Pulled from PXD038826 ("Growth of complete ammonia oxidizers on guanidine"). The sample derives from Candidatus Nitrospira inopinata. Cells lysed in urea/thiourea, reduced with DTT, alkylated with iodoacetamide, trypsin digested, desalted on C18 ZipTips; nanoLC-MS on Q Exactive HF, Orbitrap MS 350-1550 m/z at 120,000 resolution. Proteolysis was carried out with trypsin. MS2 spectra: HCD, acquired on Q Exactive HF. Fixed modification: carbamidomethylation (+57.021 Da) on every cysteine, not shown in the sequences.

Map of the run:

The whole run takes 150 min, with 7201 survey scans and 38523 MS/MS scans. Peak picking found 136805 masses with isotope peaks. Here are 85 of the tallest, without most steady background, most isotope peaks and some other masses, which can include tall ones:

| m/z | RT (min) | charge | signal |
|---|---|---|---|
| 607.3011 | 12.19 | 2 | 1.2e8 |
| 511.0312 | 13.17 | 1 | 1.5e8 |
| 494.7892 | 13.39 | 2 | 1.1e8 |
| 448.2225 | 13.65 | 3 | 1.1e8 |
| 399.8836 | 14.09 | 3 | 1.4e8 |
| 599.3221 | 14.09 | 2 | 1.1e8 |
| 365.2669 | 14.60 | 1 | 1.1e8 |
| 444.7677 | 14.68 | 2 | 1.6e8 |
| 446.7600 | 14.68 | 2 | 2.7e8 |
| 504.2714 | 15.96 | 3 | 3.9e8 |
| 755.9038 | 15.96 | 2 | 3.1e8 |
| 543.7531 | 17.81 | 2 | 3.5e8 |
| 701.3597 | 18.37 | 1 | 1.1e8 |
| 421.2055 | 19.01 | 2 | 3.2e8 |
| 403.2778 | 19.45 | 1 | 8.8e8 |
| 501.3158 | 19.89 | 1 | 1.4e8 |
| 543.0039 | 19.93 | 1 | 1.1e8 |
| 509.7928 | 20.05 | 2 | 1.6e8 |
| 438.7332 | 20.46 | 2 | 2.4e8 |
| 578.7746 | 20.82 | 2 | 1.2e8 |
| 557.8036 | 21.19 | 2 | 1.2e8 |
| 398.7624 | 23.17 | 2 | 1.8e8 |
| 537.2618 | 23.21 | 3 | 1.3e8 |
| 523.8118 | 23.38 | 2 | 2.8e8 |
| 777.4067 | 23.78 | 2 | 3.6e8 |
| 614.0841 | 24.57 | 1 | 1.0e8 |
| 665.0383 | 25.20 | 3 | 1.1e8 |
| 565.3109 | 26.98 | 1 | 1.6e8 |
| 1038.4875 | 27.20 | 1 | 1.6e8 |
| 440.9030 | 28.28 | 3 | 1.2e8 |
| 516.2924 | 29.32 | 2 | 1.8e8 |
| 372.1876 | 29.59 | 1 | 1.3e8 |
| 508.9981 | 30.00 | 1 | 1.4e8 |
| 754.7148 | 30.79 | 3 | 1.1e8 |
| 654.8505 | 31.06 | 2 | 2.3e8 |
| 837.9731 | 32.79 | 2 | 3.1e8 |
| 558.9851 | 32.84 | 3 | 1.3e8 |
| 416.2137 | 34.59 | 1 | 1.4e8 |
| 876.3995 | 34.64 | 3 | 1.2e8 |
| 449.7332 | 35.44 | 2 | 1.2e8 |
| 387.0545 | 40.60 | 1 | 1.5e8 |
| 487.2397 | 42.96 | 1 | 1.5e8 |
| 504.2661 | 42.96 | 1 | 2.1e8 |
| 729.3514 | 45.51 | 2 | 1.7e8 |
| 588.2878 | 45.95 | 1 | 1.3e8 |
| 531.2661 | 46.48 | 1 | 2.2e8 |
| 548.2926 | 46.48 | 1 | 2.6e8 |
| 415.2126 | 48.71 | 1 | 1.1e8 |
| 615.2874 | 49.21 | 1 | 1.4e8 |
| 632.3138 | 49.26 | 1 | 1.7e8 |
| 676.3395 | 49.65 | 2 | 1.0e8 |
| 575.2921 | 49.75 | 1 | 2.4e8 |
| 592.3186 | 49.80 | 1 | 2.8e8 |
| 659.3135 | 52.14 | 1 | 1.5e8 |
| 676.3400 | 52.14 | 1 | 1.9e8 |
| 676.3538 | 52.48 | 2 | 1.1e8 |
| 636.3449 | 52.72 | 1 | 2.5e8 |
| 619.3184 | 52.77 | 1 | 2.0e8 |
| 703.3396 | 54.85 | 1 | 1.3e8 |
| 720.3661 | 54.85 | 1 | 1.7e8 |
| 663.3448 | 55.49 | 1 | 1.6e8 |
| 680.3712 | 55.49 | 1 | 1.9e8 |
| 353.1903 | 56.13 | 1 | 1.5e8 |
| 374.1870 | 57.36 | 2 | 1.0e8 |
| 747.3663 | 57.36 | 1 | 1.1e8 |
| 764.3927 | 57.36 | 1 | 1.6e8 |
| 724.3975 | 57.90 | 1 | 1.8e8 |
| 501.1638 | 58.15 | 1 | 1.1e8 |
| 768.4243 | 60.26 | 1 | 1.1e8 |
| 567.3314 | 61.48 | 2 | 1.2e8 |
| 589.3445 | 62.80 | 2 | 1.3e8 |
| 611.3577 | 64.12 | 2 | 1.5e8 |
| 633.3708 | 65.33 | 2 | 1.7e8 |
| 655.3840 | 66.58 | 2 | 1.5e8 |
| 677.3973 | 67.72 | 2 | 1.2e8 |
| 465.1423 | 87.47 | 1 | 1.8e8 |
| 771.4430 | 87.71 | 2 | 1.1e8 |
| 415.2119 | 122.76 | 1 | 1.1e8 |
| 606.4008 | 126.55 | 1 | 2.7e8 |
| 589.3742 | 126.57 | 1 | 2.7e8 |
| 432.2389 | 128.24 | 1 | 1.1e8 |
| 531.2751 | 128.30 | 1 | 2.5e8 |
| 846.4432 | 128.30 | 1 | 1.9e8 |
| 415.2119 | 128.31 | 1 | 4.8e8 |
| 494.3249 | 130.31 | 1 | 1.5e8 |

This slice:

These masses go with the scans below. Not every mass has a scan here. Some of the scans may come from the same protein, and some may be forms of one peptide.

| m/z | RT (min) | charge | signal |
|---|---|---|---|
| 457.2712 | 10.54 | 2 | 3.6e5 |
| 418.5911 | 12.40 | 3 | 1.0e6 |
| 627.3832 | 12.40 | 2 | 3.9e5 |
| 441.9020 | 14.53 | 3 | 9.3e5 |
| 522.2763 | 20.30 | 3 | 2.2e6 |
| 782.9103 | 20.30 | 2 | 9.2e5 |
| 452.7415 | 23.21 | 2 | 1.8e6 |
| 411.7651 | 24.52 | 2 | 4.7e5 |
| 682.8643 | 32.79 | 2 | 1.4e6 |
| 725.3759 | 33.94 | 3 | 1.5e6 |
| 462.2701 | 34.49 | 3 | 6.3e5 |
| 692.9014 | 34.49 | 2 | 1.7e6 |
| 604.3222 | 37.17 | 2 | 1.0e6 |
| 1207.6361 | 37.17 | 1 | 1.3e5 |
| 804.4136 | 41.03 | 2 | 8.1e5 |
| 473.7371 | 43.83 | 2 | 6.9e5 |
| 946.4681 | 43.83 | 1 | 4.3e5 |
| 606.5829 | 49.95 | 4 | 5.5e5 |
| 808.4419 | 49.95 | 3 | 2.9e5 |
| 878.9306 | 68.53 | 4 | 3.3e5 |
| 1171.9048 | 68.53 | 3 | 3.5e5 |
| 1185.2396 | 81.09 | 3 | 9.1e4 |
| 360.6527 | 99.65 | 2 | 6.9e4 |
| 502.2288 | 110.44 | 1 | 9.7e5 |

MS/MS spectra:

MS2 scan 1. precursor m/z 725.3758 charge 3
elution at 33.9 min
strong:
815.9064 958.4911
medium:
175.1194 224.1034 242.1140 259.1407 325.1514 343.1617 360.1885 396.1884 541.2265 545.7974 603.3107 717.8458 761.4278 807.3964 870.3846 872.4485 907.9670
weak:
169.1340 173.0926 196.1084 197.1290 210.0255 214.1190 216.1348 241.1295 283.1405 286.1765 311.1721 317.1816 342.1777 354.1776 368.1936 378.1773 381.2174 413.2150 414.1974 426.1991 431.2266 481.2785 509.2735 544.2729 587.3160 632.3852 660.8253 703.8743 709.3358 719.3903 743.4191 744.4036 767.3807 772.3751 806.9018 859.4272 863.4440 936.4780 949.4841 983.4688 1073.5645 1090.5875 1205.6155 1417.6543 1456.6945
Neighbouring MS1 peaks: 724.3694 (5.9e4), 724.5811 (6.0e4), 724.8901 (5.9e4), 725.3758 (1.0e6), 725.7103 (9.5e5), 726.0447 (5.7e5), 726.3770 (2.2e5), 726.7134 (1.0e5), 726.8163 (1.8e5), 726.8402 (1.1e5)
ID: SK[Carbamyl]TALPVNDDTLDESTLRR (0.55) / [Carbamyl]-SKTALPVNDDTLDESTLRR (0.35)
These differ only in where the modification sits.
Peak annotations (best match): y14 2+ at 815.9064, y17 2+ at 958.4911, y16 2+ at 907.9670, y15 2+ at 872.4485, y10 2+ at 603.3107, y6 at 761.4278, y9 2+ at 545.7974, y1 at 175.1194, y14-NH3 2+ at 807.3964, b2 at 259.1407, b2-NH3 at 242.1140, b3-NH3 at 343.1617, b3 at 360.1885, y12 2+ at 717.8458, internal PVNDD at 541.2265, b4-H2O at 413.2150, y17-H2O 2+ at 949.4841, internal PV-CO at 169.1340, y14-H2O 2+ at 806.9018, y13 2+ at 767.3807, y9 at 1090.5875, internal TA at 173.0926, internal PVND at 426.1991, b3-H2O at 342.1777, internal PV at 197.1290, y5 at 632.3852, y6 2+ at 381.2174, internal VN at 214.1190, b4-NH3 at 414.1974, internal PVN at 311.1721, y12-NH3 at 1417.6543, y7-NH3 at 859.4272, y11 2+ at 660.8253, internal TAL at 286.1765, y15-H2O 2+ at 863.4440, y6-NH3 at 744.4036, b4 at 431.2266, y10 at 1205.6155, y6-H2O at 743.4191, b2-H2O at 241.1295, y12-NH3 2+ at 709.3358, y9-NH3 at 1073.5645

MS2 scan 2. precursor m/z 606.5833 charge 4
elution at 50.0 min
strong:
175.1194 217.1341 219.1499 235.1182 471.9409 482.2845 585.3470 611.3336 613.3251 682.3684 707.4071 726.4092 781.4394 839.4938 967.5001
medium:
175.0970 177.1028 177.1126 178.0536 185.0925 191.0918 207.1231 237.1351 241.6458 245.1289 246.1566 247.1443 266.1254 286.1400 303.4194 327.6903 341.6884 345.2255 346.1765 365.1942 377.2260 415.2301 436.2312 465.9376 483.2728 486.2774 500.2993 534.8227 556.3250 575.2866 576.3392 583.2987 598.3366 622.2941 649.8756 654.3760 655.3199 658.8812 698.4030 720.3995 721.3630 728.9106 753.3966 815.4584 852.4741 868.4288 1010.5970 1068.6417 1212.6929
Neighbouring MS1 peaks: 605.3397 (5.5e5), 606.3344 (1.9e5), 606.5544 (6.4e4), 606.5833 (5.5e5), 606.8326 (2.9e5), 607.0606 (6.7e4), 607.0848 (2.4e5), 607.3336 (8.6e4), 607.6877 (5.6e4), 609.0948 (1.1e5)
ID: VFVHQAVADPFTTK[Carbamyl]LLMHVAR (0.85)
Peak annotations: b6 at 682.3684, y6 at 726.4092, y7 at 839.4938, y5 at 613.3251, y4 at 482.2845, internal PF-CO at 217.1341, b9 at 967.5001, y1 at 175.1194, b7 at 781.4394, a2 at 219.1499, b5 at 611.3336, y3 at 345.2255, internal PF at 245.1289, b4 at 483.2728, y2 at 246.1566, internal HQ at 266.1254, y12 2+ at 728.9106, b8 at 852.4741, internal VH at 237.1351, b2 at 247.1443, internal VHQA at 436.2312, internal VHQ at 365.1942, y10-NH3 2+ at 598.3366, y4 2+ at 241.6458, y12 3+ at 486.2774, y9 2+ at 556.3250, y12-NH3 2+ at 720.3995, internal PFT at 346.1765, internal VAD at 286.1400, y8 at 1010.5970, b6 2+ at 341.6884, a6 at 654.3760, y10 at 1212.6929

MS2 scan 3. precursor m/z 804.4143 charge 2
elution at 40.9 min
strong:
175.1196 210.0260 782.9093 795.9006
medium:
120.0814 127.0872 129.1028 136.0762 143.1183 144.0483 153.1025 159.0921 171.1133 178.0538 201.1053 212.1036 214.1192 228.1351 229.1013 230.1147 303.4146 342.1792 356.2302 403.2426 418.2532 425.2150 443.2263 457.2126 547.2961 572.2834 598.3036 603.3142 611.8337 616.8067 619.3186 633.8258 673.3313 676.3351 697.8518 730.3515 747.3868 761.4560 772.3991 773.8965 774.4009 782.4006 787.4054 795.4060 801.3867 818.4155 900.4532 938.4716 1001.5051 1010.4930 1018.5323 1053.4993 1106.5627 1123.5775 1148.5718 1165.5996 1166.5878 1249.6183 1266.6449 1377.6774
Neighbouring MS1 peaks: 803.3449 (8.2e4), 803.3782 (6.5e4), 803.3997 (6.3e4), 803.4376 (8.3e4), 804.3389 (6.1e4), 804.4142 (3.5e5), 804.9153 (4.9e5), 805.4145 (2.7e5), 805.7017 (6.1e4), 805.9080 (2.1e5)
ID: [Carbamyl]-AVQTFTVAAEESRR (0.85)
Peak annotations: parent-NH3 2+ at 795.9006, y1 at 175.1196, b2 at 214.1192, y7-NH3 at 801.3867, internal VQ at 228.1351, y12 2+ at 697.8518, imm(F) at 120.0814, parent-H2O 2+ at 795.4060, b4-H2O at 425.2150, y9-NH3 at 1001.5051, b4 at 443.2263, y3 at 418.2532, y10-NH3 at 1148.5718, y7 at 818.4155, y11-NH3 at 1249.6183, y4 at 547.2961, b3 at 342.1792, y9 at 1018.5323, y10 at 1165.5996, internal VA at 171.1133, y11 2+ at 633.8258, internal VA-CO at 143.1183, internal QT-H2O at 212.1036, y11 at 1266.6449, internal QT at 230.1147, b6-H2O at 673.3313, b7-H2O at 772.3991, y8-NH3 at 900.4532, y6-NH3 at 730.3515, b5-H2O at 572.2834, y5 at 676.3351, y12-NH3 at 1377.6774

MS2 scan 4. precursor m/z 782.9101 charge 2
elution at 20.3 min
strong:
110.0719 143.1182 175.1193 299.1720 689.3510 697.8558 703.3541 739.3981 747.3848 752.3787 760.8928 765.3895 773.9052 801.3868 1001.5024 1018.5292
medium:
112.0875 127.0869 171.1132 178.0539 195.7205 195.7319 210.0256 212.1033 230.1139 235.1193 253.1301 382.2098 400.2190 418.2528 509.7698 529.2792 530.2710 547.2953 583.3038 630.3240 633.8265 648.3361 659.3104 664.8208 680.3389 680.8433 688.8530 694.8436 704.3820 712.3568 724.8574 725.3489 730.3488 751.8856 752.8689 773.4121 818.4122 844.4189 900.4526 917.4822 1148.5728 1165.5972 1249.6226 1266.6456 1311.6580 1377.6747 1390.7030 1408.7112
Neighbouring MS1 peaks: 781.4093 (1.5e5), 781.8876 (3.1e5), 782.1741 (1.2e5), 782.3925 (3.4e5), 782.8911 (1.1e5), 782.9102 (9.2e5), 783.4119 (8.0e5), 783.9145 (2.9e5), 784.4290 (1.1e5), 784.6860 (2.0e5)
Against scan 3, the neutral mass is about 43.01 Da lighter. The peaks in common include that scan's y1, y3, y7, y10, y11, y11 2+ and y12 2+. Shifted by that mass: scan 3's b2 to 171.1132, b3 to 299.1720, b4 to 400.2190.
ID: AVQTFTVAAEESRR (0.99)
Peak annotations: y1 at 175.1193, parent-H2O 2+ at 773.9052, y12 2+ at 697.8558, b10-NH3 at 1001.5024, b10 at 1018.5292, a2 at 143.1182, y7-NH3 at 801.3868, b3 at 299.1720, b2 at 171.1132, y7 at 818.4122, y11 at 1266.6456, y10-NH3 at 1148.5728, y11 2+ at 633.8265, y3 at 418.2528, y11-NH3 at 1249.6226, b4 at 400.2190, y8-NH3 at 900.4526, y6-NH3 at 730.3488, b4-H2O at 382.2098, b13 at 1390.7030, b5-H2O at 529.2792, internal QT at 230.1139, y10 at 1165.5972, internal QT-H2O at 212.1033, y8 at 917.4822, y12-H2O 2+ at 688.8530, y9 2+ at 509.7698, y12-NH3 at 1377.6747, y5-NH3 at 659.3104, b6-H2O at 630.3240, imm(R-NH3) at 112.0875, b6 at 648.3361, y10 2+ at 583.3038

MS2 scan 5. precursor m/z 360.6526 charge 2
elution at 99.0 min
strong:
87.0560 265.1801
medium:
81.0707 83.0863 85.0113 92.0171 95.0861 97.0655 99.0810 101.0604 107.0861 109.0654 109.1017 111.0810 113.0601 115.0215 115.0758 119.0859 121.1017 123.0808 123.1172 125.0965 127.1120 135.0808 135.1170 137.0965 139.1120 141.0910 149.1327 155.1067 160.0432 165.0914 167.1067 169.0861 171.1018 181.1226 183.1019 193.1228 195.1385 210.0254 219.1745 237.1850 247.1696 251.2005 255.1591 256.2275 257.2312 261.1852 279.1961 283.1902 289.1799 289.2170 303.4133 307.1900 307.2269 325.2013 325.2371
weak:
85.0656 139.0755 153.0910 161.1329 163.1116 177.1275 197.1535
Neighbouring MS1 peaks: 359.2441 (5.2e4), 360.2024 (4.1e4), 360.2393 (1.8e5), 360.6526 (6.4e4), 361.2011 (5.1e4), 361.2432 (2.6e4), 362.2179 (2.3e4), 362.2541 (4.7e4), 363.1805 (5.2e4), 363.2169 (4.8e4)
ID: unassigned

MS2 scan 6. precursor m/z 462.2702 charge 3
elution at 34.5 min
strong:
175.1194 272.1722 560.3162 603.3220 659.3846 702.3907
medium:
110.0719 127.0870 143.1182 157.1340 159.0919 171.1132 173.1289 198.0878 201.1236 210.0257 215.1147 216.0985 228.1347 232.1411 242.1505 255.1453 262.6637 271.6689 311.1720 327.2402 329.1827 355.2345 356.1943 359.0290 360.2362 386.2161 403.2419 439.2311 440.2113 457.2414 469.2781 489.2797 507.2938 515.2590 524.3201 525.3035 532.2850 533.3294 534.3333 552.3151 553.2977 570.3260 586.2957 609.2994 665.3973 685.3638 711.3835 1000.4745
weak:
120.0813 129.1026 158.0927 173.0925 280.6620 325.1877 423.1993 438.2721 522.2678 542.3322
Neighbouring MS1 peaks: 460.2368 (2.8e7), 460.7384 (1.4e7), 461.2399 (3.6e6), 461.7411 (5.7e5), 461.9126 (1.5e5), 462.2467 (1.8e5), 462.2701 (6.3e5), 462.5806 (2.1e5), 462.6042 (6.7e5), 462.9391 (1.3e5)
ID: IGAINTIVAEK[Carbamyl]GR (0.90)
Peak annotations: y6 at 702.3907, y5 at 603.3220, y1 at 175.1194, b6-H2O at 552.3151, y6-NH3 at 685.3638, y4 at 532.2850, y5-NH3 at 586.2957, b3 at 242.1505, b6 at 570.3260, b2 at 171.1132, y3 at 403.2419, internal NT at 216.0985, y2 at 232.1411, b6-NH3 at 553.2977, internal INT-H2O at 311.1720, y3-NH3 at 386.2161, a4 at 327.2402, a2 at 143.1182, internal NT-H2O at 198.0878, internal INT at 329.1827, internal GAIN at 356.1943, internal IN at 228.1347, y2-NH3 at 215.1147, b4 at 355.2345, b7-H2O at 665.3973, y4-NH3 at 515.2590, b5 at 469.2781, a6 at 542.3322, y1-NH3 at 158.0927

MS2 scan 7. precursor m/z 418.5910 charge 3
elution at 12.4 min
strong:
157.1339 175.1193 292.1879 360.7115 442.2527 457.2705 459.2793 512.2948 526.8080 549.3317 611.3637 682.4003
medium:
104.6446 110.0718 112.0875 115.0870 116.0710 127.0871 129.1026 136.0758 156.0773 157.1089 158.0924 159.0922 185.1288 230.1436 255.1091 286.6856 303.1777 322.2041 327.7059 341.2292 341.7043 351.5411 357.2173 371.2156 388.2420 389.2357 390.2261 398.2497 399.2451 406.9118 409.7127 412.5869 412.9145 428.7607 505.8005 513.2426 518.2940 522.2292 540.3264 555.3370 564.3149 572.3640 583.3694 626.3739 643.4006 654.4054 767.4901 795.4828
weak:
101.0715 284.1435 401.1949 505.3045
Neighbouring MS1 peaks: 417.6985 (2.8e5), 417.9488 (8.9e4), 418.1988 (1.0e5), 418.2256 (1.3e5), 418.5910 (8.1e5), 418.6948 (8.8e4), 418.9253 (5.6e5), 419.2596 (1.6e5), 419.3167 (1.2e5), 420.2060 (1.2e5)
ID: ALRGGGVALAGRR (0.99)
Peak annotations: y1 at 175.1193, b8 at 682.4003, y10 2+ at 457.2705, b7 at 611.3637, y4-NH3 at 442.2527, y11-NH3 2+ at 526.8080, a2 at 157.1339, y4 at 459.2793, b6 at 512.2948, imm(R-NH3) at 112.0875, a7 at 583.3694, a8 at 654.4054, y6 2+ at 322.2041, y3 at 388.2420, y3-NH3 at 371.2156, y5-NH3 at 555.3370, b2 at 185.1288, y5 2+ at 286.6856, y4 2+ at 230.1436, parent-NH3 3+ at 412.9145, b12 2+ at 540.3264, y6-NH3 at 626.3739, y5 at 572.3640, parent-H2O 3+ at 412.5869, b9 at 795.4828, y1-NH3 at 158.0924, y9 2+ at 428.7607, b3 at 341.2292, y11 3+ at 357.2173, a9 at 767.4901, y6 at 643.4006, y1-H2O at 157.1089, b4 at 398.2497, b8 2+ at 341.7043

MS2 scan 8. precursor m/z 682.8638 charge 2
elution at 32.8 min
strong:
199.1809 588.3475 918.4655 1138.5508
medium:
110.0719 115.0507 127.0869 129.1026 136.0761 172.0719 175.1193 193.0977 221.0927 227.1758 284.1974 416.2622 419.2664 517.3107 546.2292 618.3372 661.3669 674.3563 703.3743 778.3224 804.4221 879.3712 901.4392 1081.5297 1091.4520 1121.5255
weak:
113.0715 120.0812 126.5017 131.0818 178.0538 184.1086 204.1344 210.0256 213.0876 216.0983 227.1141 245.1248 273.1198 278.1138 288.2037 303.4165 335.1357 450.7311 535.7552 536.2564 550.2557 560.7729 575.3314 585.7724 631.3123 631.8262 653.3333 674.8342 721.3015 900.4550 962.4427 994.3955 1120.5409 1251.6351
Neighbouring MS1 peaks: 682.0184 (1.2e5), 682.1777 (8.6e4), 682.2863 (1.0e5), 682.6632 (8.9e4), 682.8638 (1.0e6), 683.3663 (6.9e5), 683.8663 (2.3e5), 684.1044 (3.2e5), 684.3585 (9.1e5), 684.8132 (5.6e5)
ID: LIGYNTDATGALR (0.99)
Peak annotations: y11 at 1138.5508, a2 at 199.1809, y9 at 918.4655, y6 at 588.3475, y8 at 804.4221, b2 at 227.1758, y7 at 703.3743, b3 at 284.1974, imm(Y) at 136.0761, y1 at 175.1193, internal GY-CO at 193.0977, y10 at 1081.5297, y5 at 517.3107, y4 at 416.2622, y11-NH3 at 1121.5255, y9-NH3 at 901.4392, parent-NH3 2+ at 674.3563, internal GY at 221.0927, y9-H2O 2+ at 450.7311, internal GYN at 335.1357, y9-H2O at 900.4550, y11-H2O at 1120.5409, internal YN at 278.1138, internal NT at 216.0983, y2 at 288.2037, y11-H2O 2+ at 560.7729, y12 at 1251.6351

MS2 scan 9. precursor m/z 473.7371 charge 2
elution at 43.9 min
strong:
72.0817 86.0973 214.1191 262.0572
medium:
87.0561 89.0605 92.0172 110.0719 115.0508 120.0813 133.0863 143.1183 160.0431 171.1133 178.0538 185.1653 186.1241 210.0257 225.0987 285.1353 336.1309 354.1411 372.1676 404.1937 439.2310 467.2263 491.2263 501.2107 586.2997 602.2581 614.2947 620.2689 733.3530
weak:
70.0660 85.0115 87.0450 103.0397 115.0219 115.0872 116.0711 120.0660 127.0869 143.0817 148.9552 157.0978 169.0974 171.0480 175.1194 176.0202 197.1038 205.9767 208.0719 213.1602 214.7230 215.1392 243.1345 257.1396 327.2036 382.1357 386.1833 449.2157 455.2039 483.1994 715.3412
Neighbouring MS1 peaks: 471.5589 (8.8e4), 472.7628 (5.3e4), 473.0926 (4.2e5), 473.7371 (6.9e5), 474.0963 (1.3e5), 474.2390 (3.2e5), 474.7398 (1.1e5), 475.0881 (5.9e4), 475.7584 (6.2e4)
ID: [Carbamyl]-AVLESHFT (0.85)
Peak annotations: imm(V) at 72.0817, b2 at 214.1191, imm(L/I) at 86.0973, b1 at 115.0508, internal SH at 225.0987, imm(H) at 110.0719, a1 at 87.0561, internal ESH at 354.1411, a2 at 186.1241, y6 at 733.3530, y4 at 491.2263, internal LESH at 467.2263, y5 at 620.2689, y3 at 404.1937, internal ESH-H2O at 336.1309, internal SHF at 372.1676, internal HF at 285.1353, internal ESHF at 501.2107, imm(F) at 120.0813, internal VL-CO at 185.1653, y5-H2O at 602.2581, internal SH-CO at 197.1038, internal LE at 243.1345, b3 at 327.2036, internal HF-CO at 257.1396, internal VL at 213.1602, internal LE-CO at 215.1392, y3-H2O at 386.1833, y6-H2O at 715.3412, y1 at 120.0660

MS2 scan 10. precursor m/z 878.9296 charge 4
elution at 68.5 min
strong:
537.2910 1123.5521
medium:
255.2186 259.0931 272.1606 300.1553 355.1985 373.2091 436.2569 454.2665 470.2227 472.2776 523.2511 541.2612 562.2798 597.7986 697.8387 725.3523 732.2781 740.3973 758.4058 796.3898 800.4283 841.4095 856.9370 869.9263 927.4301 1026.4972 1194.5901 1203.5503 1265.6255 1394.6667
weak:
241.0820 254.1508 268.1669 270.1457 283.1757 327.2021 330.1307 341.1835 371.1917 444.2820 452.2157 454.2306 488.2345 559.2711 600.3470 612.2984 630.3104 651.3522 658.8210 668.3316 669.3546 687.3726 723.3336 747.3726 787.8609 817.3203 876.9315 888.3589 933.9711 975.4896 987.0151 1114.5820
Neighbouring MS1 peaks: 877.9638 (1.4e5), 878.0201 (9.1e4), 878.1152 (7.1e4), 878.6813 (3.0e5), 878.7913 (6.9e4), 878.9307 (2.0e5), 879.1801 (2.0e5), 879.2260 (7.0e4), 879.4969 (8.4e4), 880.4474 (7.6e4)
ID: TVATVSQASENDLEEAIASTVEAAPVMAGMPGHAR selected as M+2 (0.99)
Peak annotations: y11 at 1123.5521, y5 at 537.2910, y7 at 725.3523, y9 at 927.4301, y8 at 796.3898, y12 at 1194.5901, y11 2+ at 562.2798, b5-H2O at 454.2665, b4-H2O at 355.1985, y13 at 1265.6255, b12 at 1203.5503, b5 at 472.2776, y14 at 1394.6667, internal EE at 259.0931, b8-H2O at 740.3973, b3 at 272.1606, b4 at 373.2091, b8 at 758.4058, internal VEA at 300.1553, y10 at 1026.4972, y14 2+ at 697.8387, y12 2+ at 597.7986, y17 2+ at 841.4095, internal EEA at 330.1307, b3-H2O at 254.1508, y6 at 668.3316, internal EE-H2O at 241.0820, y15 2+ at 747.3726, b7 at 687.3726, y18 2+ at 876.9315, a5 at 444.2820, internal VEAA at 371.1917, internal APV at 268.1669, b7-H2O at 669.3546

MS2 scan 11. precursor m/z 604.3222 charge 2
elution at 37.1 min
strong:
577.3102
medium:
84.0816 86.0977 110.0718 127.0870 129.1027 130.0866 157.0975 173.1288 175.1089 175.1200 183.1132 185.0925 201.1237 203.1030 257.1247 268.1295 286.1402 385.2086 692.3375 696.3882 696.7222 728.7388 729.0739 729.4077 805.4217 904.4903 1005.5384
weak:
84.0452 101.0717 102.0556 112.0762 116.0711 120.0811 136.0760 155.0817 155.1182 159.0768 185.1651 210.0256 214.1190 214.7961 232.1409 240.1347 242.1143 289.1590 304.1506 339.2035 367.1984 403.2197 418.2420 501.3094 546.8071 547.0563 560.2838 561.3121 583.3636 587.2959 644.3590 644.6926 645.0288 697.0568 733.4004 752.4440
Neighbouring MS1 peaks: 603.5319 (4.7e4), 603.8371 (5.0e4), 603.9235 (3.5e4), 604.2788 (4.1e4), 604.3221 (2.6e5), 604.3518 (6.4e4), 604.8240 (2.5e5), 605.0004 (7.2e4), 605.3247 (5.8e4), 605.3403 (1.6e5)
ID: TTTVIDPFTGR (0.99)
Peak annotations: y5 at 577.3102, b3-H2O at 286.1402, y7 at 805.4217, internal TV at 201.1237, y6 at 692.3375, imm(L/I) at 86.0977, internal TV-CO at 173.1288, a2 at 175.1089, y9 at 1005.5384, b2-H2O at 185.0925, b2 at 203.1030, y1 at 175.1200, y8 at 904.4903, b4-H2O at 385.2086, internal TV-H2O at 183.1132, imm(F) at 120.0811, y5 2+ at 289.1590, b3 at 304.1506, y5-NH3 at 560.2838, b4 at 403.2197, internal TG at 159.0768, y2 at 232.1409

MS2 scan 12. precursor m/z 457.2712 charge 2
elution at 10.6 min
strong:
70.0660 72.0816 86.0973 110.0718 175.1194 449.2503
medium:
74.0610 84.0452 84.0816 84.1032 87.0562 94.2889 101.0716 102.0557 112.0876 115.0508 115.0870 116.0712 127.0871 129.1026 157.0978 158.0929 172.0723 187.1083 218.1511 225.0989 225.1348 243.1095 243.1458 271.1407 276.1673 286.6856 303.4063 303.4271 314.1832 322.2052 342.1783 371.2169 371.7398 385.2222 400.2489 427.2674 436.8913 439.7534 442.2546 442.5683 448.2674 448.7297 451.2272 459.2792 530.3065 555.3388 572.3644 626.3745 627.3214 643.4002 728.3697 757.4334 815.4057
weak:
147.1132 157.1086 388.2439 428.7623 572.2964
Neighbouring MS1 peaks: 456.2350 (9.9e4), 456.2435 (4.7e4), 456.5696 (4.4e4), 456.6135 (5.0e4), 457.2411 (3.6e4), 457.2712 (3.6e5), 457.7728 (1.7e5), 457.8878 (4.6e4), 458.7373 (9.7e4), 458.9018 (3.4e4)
Compared with scan 7, this peptide measures about 340.22 Da lighter. Shared peaks include that scan's y1, y3, y4, y5, y5 2+, y6, y6 2+ and y9 2+. Moved by the same mass: scan 7's b6 to 172.0723 (b3 here), b7 to 271.1407 (b4 here), b8 to 342.1783 (b5 here).
ID: GGGVALAGRR (0.99)
Peak annotations: y1 at 175.1194, imm(V) at 72.0816, imm(L/I) at 86.0973, imm(R-NH3) at 112.0876, internal GV-CO at 129.1026, a4 at 243.1458, y6-NH3 at 626.3745, y4-NH3 at 442.2546, y6 at 643.4002, y1-NH3 at 158.0929, internal GV at 157.0978, a5 at 314.1832, y6 2+ at 322.2052, b4 at 271.1407, y5 at 572.3644, y8 2+ at 400.2489, a2 at 87.0562, y5-NH3 at 555.3388, b2 at 115.0508, y4 at 459.2792, y3-NH3 at 371.2169, y7 2+ at 371.7398, y5 2+ at 286.6856, b5 at 342.1783, b3 at 172.0723, parent-H2O 2+ at 448.2674, y3 at 388.2439, y9 2+ at 428.7623, y1-H2O at 157.1086

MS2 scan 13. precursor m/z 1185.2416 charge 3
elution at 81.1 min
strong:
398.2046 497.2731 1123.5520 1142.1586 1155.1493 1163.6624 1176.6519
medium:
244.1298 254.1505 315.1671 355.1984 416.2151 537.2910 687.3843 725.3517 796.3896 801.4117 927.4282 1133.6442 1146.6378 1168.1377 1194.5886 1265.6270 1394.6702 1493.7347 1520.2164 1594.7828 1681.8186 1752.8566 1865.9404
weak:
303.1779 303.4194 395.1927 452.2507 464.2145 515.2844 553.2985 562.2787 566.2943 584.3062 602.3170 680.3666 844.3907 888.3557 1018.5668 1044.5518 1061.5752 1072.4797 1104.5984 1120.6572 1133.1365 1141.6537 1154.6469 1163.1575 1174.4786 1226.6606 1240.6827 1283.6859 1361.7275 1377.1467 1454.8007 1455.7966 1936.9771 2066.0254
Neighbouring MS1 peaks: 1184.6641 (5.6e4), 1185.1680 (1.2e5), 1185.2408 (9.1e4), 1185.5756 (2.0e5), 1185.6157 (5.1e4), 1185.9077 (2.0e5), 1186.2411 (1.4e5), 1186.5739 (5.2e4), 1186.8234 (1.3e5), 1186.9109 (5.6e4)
ID: [Carbamyl]-TVATVSQASENDLEEAIASTVEAAPVMAGMPGHAR (0.80)
Peak annotations: b4-H2O at 398.2046, y11 at 1123.5520, b5-H2O at 497.2731, y18 at 1752.8566, b3 at 315.1671, y5 at 537.2910, y14 at 1394.6702, y12 at 1194.5886, y17 at 1681.8186, b4 at 416.2151, y13 at 1265.6270, b8 at 801.4117, b2 at 244.1298, y7 at 725.3517, y9 at 927.4282, y8 at 796.3896, y19 at 1865.9404, y16 at 1594.7828, y15 at 1493.7347, y30 2+ at 1520.2164, b6-H2O at 584.3062, y20 at 1936.9771, b5 at 515.2844, b6 at 602.3170, y21 at 2066.0254, y11 2+ at 562.2787, y27 2+ at 1377.1467, y9 2+ at 464.2145

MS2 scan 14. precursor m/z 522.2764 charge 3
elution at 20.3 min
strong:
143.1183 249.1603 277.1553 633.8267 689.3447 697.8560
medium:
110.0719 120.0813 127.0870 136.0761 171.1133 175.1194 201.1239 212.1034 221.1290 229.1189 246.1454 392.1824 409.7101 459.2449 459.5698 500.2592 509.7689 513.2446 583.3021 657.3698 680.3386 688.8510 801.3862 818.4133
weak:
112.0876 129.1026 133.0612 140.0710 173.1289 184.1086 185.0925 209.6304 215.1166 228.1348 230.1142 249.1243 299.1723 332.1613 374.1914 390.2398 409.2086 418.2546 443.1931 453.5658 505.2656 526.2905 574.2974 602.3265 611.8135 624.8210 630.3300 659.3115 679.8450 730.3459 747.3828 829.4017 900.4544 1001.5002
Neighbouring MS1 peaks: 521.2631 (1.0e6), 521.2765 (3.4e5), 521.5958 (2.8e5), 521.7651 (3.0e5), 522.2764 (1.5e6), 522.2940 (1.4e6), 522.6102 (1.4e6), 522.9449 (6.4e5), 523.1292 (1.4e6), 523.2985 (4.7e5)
Same neutral mass as scan 4, in a different charge state and at about the same time. The peaks in common include that scan's b3, y1, y3, y7, y9 2+, y10 2+, y11 2+ and y12 2+.
ID: AVQTFTVAAEESRR (0.99)
Peak annotations: a2 at 143.1183, y12 2+ at 697.8560, y11 2+ at 633.8267, y12-NH3 2+ at 689.3447, y10 2+ at 583.3021, y9 2+ at 509.7689, b2 at 171.1133, y1 at 175.1194, y12-H2O 2+ at 688.8510, y7 2+ at 409.7101, y8 2+ at 459.2449, imm(F) at 120.0813, y7-NH3 at 801.3862, internal TF-CO at 221.1290, internal TV at 201.1239, internal QT-H2O at 212.1034, y7 at 818.4133, y6-NH3 at 730.3459, internal TF at 249.1243, y6 at 747.3828, y11-H2O 2+ at 624.8210, internal VQ at 228.1348, internal QT at 230.1142, y3 at 418.2546, y8-NH3 at 900.4544, b6-H2O at 630.3300, y5-NH3 at 659.3115, b10-NH3 at 1001.5002, y6 2+ at 374.1914, imm(R-NH3) at 112.0876, y10-H2O 2+ at 574.2974, internal TV-CO at 173.1289, b3 at 299.1723, y3 2+ at 209.6304

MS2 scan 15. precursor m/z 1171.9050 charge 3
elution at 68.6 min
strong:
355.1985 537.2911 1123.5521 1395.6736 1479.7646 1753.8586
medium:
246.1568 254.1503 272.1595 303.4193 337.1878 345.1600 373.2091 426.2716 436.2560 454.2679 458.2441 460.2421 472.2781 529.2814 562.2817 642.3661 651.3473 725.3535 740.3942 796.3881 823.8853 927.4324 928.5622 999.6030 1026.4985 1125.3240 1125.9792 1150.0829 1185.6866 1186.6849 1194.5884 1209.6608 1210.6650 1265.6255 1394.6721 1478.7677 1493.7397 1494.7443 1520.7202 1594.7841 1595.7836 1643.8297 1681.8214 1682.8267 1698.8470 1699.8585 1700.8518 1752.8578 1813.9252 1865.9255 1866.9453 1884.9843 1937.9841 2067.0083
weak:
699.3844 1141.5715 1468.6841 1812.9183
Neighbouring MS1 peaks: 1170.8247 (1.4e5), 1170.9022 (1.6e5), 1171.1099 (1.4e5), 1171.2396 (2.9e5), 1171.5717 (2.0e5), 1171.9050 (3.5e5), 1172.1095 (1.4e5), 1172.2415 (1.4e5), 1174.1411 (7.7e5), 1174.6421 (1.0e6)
ID: TVATVSQASENDLEEAIASTVEAAPVMAGMPGHAR selected as M+3 (0.65) / TVATVSQASEN[Deamidated]DLEEAIASTVEAAPVMAGMPGHAR selected as M+2 (0.35)
The extra dalton could be deamidation or an isotope peak.
Peak annotations (best match): y11 at 1123.5521, y5 at 537.2911, b4-H2O at 355.1985, y18 isotope at 1753.8586, y14 isotope at 1395.6736, y12 at 1194.5884, y14 at 1394.6721, b5-H2O at 454.2679, y7 at 725.3535, y13 at 1265.6255, y17 isotope at 1682.8267, y18 at 1752.8578, y17 at 1681.8214, y9 at 927.4324, y15 isotope at 1494.7443, b3 at 272.1595, b3-H2O at 254.1503, b4 at 373.2091, y8 at 796.3881, y15 at 1493.7397, y16 isotope at 1595.7836, b8-H2O at 740.3942, y16 at 1594.7841, y11 2+ at 562.2817, y19 at 1865.9255, y2 at 246.1568, b5 at 472.2781, y10 at 1026.4985

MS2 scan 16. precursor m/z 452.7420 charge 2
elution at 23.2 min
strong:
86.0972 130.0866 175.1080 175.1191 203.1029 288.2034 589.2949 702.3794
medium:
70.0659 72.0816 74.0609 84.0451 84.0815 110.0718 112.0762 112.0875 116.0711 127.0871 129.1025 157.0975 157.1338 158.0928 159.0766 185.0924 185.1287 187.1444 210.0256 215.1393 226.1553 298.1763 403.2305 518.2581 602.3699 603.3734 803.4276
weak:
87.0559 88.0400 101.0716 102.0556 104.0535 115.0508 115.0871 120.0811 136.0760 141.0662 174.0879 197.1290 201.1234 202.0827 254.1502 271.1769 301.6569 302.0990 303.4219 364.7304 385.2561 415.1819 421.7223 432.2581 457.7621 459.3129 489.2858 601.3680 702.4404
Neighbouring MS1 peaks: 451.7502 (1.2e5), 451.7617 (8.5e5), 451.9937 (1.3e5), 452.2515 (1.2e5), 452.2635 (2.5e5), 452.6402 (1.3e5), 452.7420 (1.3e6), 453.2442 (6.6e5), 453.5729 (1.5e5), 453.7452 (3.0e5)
ID: TTLADDLR (0.99)
Peak annotations: y2 at 288.2034, imm(L/I) at 86.0972, y5 at 589.2949, y6 at 702.3794, a2 at 175.1080, b2 at 203.1029, y1 at 175.1191, b2-H2O at 185.0924, a1 at 74.0609, y3 at 403.2305, internal TL-CO at 187.1444, y4 at 518.2581, b3-H2O at 298.1763, internal LA-CO at 157.1338, internal TL at 215.1393, y7 at 803.4276, y1-NH3 at 158.0928, internal LA at 185.1287, imm(R-NH3) at 112.0875, y2-NH3 at 271.1769, imm(D) at 88.0400, internal TL-H2O at 197.1290, internal LADD at 415.1819, internal ADD at 302.0990

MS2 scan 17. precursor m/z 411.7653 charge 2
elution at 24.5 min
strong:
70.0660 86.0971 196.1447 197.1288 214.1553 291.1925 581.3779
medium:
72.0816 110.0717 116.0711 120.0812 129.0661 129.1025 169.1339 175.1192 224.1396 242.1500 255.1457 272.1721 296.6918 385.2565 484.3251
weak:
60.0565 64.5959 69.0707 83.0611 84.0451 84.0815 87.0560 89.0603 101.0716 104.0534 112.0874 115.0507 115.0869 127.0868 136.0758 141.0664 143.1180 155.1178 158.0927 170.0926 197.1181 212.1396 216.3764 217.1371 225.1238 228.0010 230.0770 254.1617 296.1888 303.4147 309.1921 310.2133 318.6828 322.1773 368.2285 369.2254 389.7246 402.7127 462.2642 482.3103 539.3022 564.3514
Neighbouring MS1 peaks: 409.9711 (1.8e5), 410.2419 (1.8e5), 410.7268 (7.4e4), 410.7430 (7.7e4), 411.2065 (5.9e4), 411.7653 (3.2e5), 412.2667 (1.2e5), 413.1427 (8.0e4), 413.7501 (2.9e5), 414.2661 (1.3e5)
ID: QIPVIPR (0.99)
Peak annotations: y5 at 581.3779, a2 at 214.1553, internal PV at 197.1288, imm(P) at 70.0660, y5 2+ at 291.1925, imm(L/I) at 86.0971, internal PV-CO at 169.1339, y2 at 272.1721, y3 at 385.2565, y4 at 484.3251, imm(V) at 72.0816, y2-NH3 at 255.1457, y1 at 175.1192, b2-H2O at 224.1396, b2 at 242.1500, imm(R-NH3) at 112.0874, internal IPV at 310.2133, imm(Q-NH3) at 84.0451, a1 at 101.0716, y3-NH3 at 368.2285, b2-NH3 at 225.1238, y1-NH3 at 158.0927, y5-NH3 at 564.3514, b3-NH3 at 322.1773, y2-H2O at 254.1617

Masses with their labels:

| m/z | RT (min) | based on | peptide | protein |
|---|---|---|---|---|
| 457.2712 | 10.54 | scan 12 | GGGVALAGRR | aroE |
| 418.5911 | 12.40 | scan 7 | ALRGGGVALAGRR | aroE |
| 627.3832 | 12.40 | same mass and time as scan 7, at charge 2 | ALRGGGVALAGRR | aroE |
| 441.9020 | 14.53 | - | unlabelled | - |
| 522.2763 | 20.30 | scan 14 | AVQTFTVAAEESRR | Lactaldehyde dehydrogenase (A0A0S4KLY7) |
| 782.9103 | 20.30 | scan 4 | AVQTFTVAAEESRR | Lactaldehyde dehydrogenase (A0A0S4KLY7) |
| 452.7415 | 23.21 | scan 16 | TTLADDLR | aroE |
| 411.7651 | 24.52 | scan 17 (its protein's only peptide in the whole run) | QIPVIPR | murC (rests on one peptide) |
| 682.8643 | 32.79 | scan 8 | LIGYNTDATGALR | aroE |
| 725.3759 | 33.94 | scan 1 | SK[Carbamyl]TALPVNDDTLDESTLRR (site uncertain) | aroE |
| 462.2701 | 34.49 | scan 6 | IGAINTIVAEK[Carbamyl]GR | aroE |
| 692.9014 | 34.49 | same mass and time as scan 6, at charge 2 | IGAINTIVAEK[Carbamyl]GR | aroE |
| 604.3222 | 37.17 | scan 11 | TTTVIDPFTGR | Lactaldehyde dehydrogenase (A0A0S4KLY7) |
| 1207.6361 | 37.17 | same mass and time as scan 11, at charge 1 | TTTVIDPFTGR | Lactaldehyde dehydrogenase (A0A0S4KLY7) |
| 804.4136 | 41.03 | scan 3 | [Carbamyl]-AVQTFTVAAEESRR | Lactaldehyde dehydrogenase (A0A0S4KLY7) |
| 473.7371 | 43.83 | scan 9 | [Carbamyl]-AVLESHFT | aroE |
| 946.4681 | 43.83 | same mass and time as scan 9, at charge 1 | [Carbamyl]-AVLESHFT | aroE |
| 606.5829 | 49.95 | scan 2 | VFVHQAVADPFTTK[Carbamyl]LLMHVAR | Lactaldehyde dehydrogenase (A0A0S4KLY7) |
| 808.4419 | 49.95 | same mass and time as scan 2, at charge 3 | VFVHQAVADPFTTK[Carbamyl]LLMHVAR | Lactaldehyde dehydrogenase (A0A0S4KLY7) |
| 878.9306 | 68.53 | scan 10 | TVATVSQASENDLEEAIASTVEAAPVMAGMPGHAR selected as M+2 | Lactaldehyde dehydrogenase (A0A0S4KLY7) |
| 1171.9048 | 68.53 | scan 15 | TVATVSQASENDLEEAIASTVEAAPVMAGMPGHAR selected as M+3 (uncertain) | Lactaldehyde dehydrogenase (A0A0S4KLY7) |
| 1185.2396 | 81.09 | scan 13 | [Carbamyl]-TVATVSQASENDLEEAIASTVEAAPVMAGMPGHAR (uncertain) | Lactaldehyde dehydrogenase (A0A0S4KLY7), if the peptide is right |
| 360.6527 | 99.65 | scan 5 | unlabelled | - |
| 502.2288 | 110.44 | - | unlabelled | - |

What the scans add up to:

- Scans 1, 6, 7, 8, 9, 12 and 16: 7 peptides of Shikimate dehydrogenase (NADP(+)) (aroE, A0A0S4KSJ4, Candidatus Nitrospira). These scans cover residues 87-125, 162-188 and 277-284 of its 284 residues.
- Scans 2, 3, 4, 10, 11, 14 and 15: 4 peptides of Lactaldehyde dehydrogenase (NITINOP_0497, A0A0S4KLY7, Candidatus Nitrospira). These scans cover residues 19-64, 104-117 and 288-308 of its 480 residues. Scan 13 may belong here too.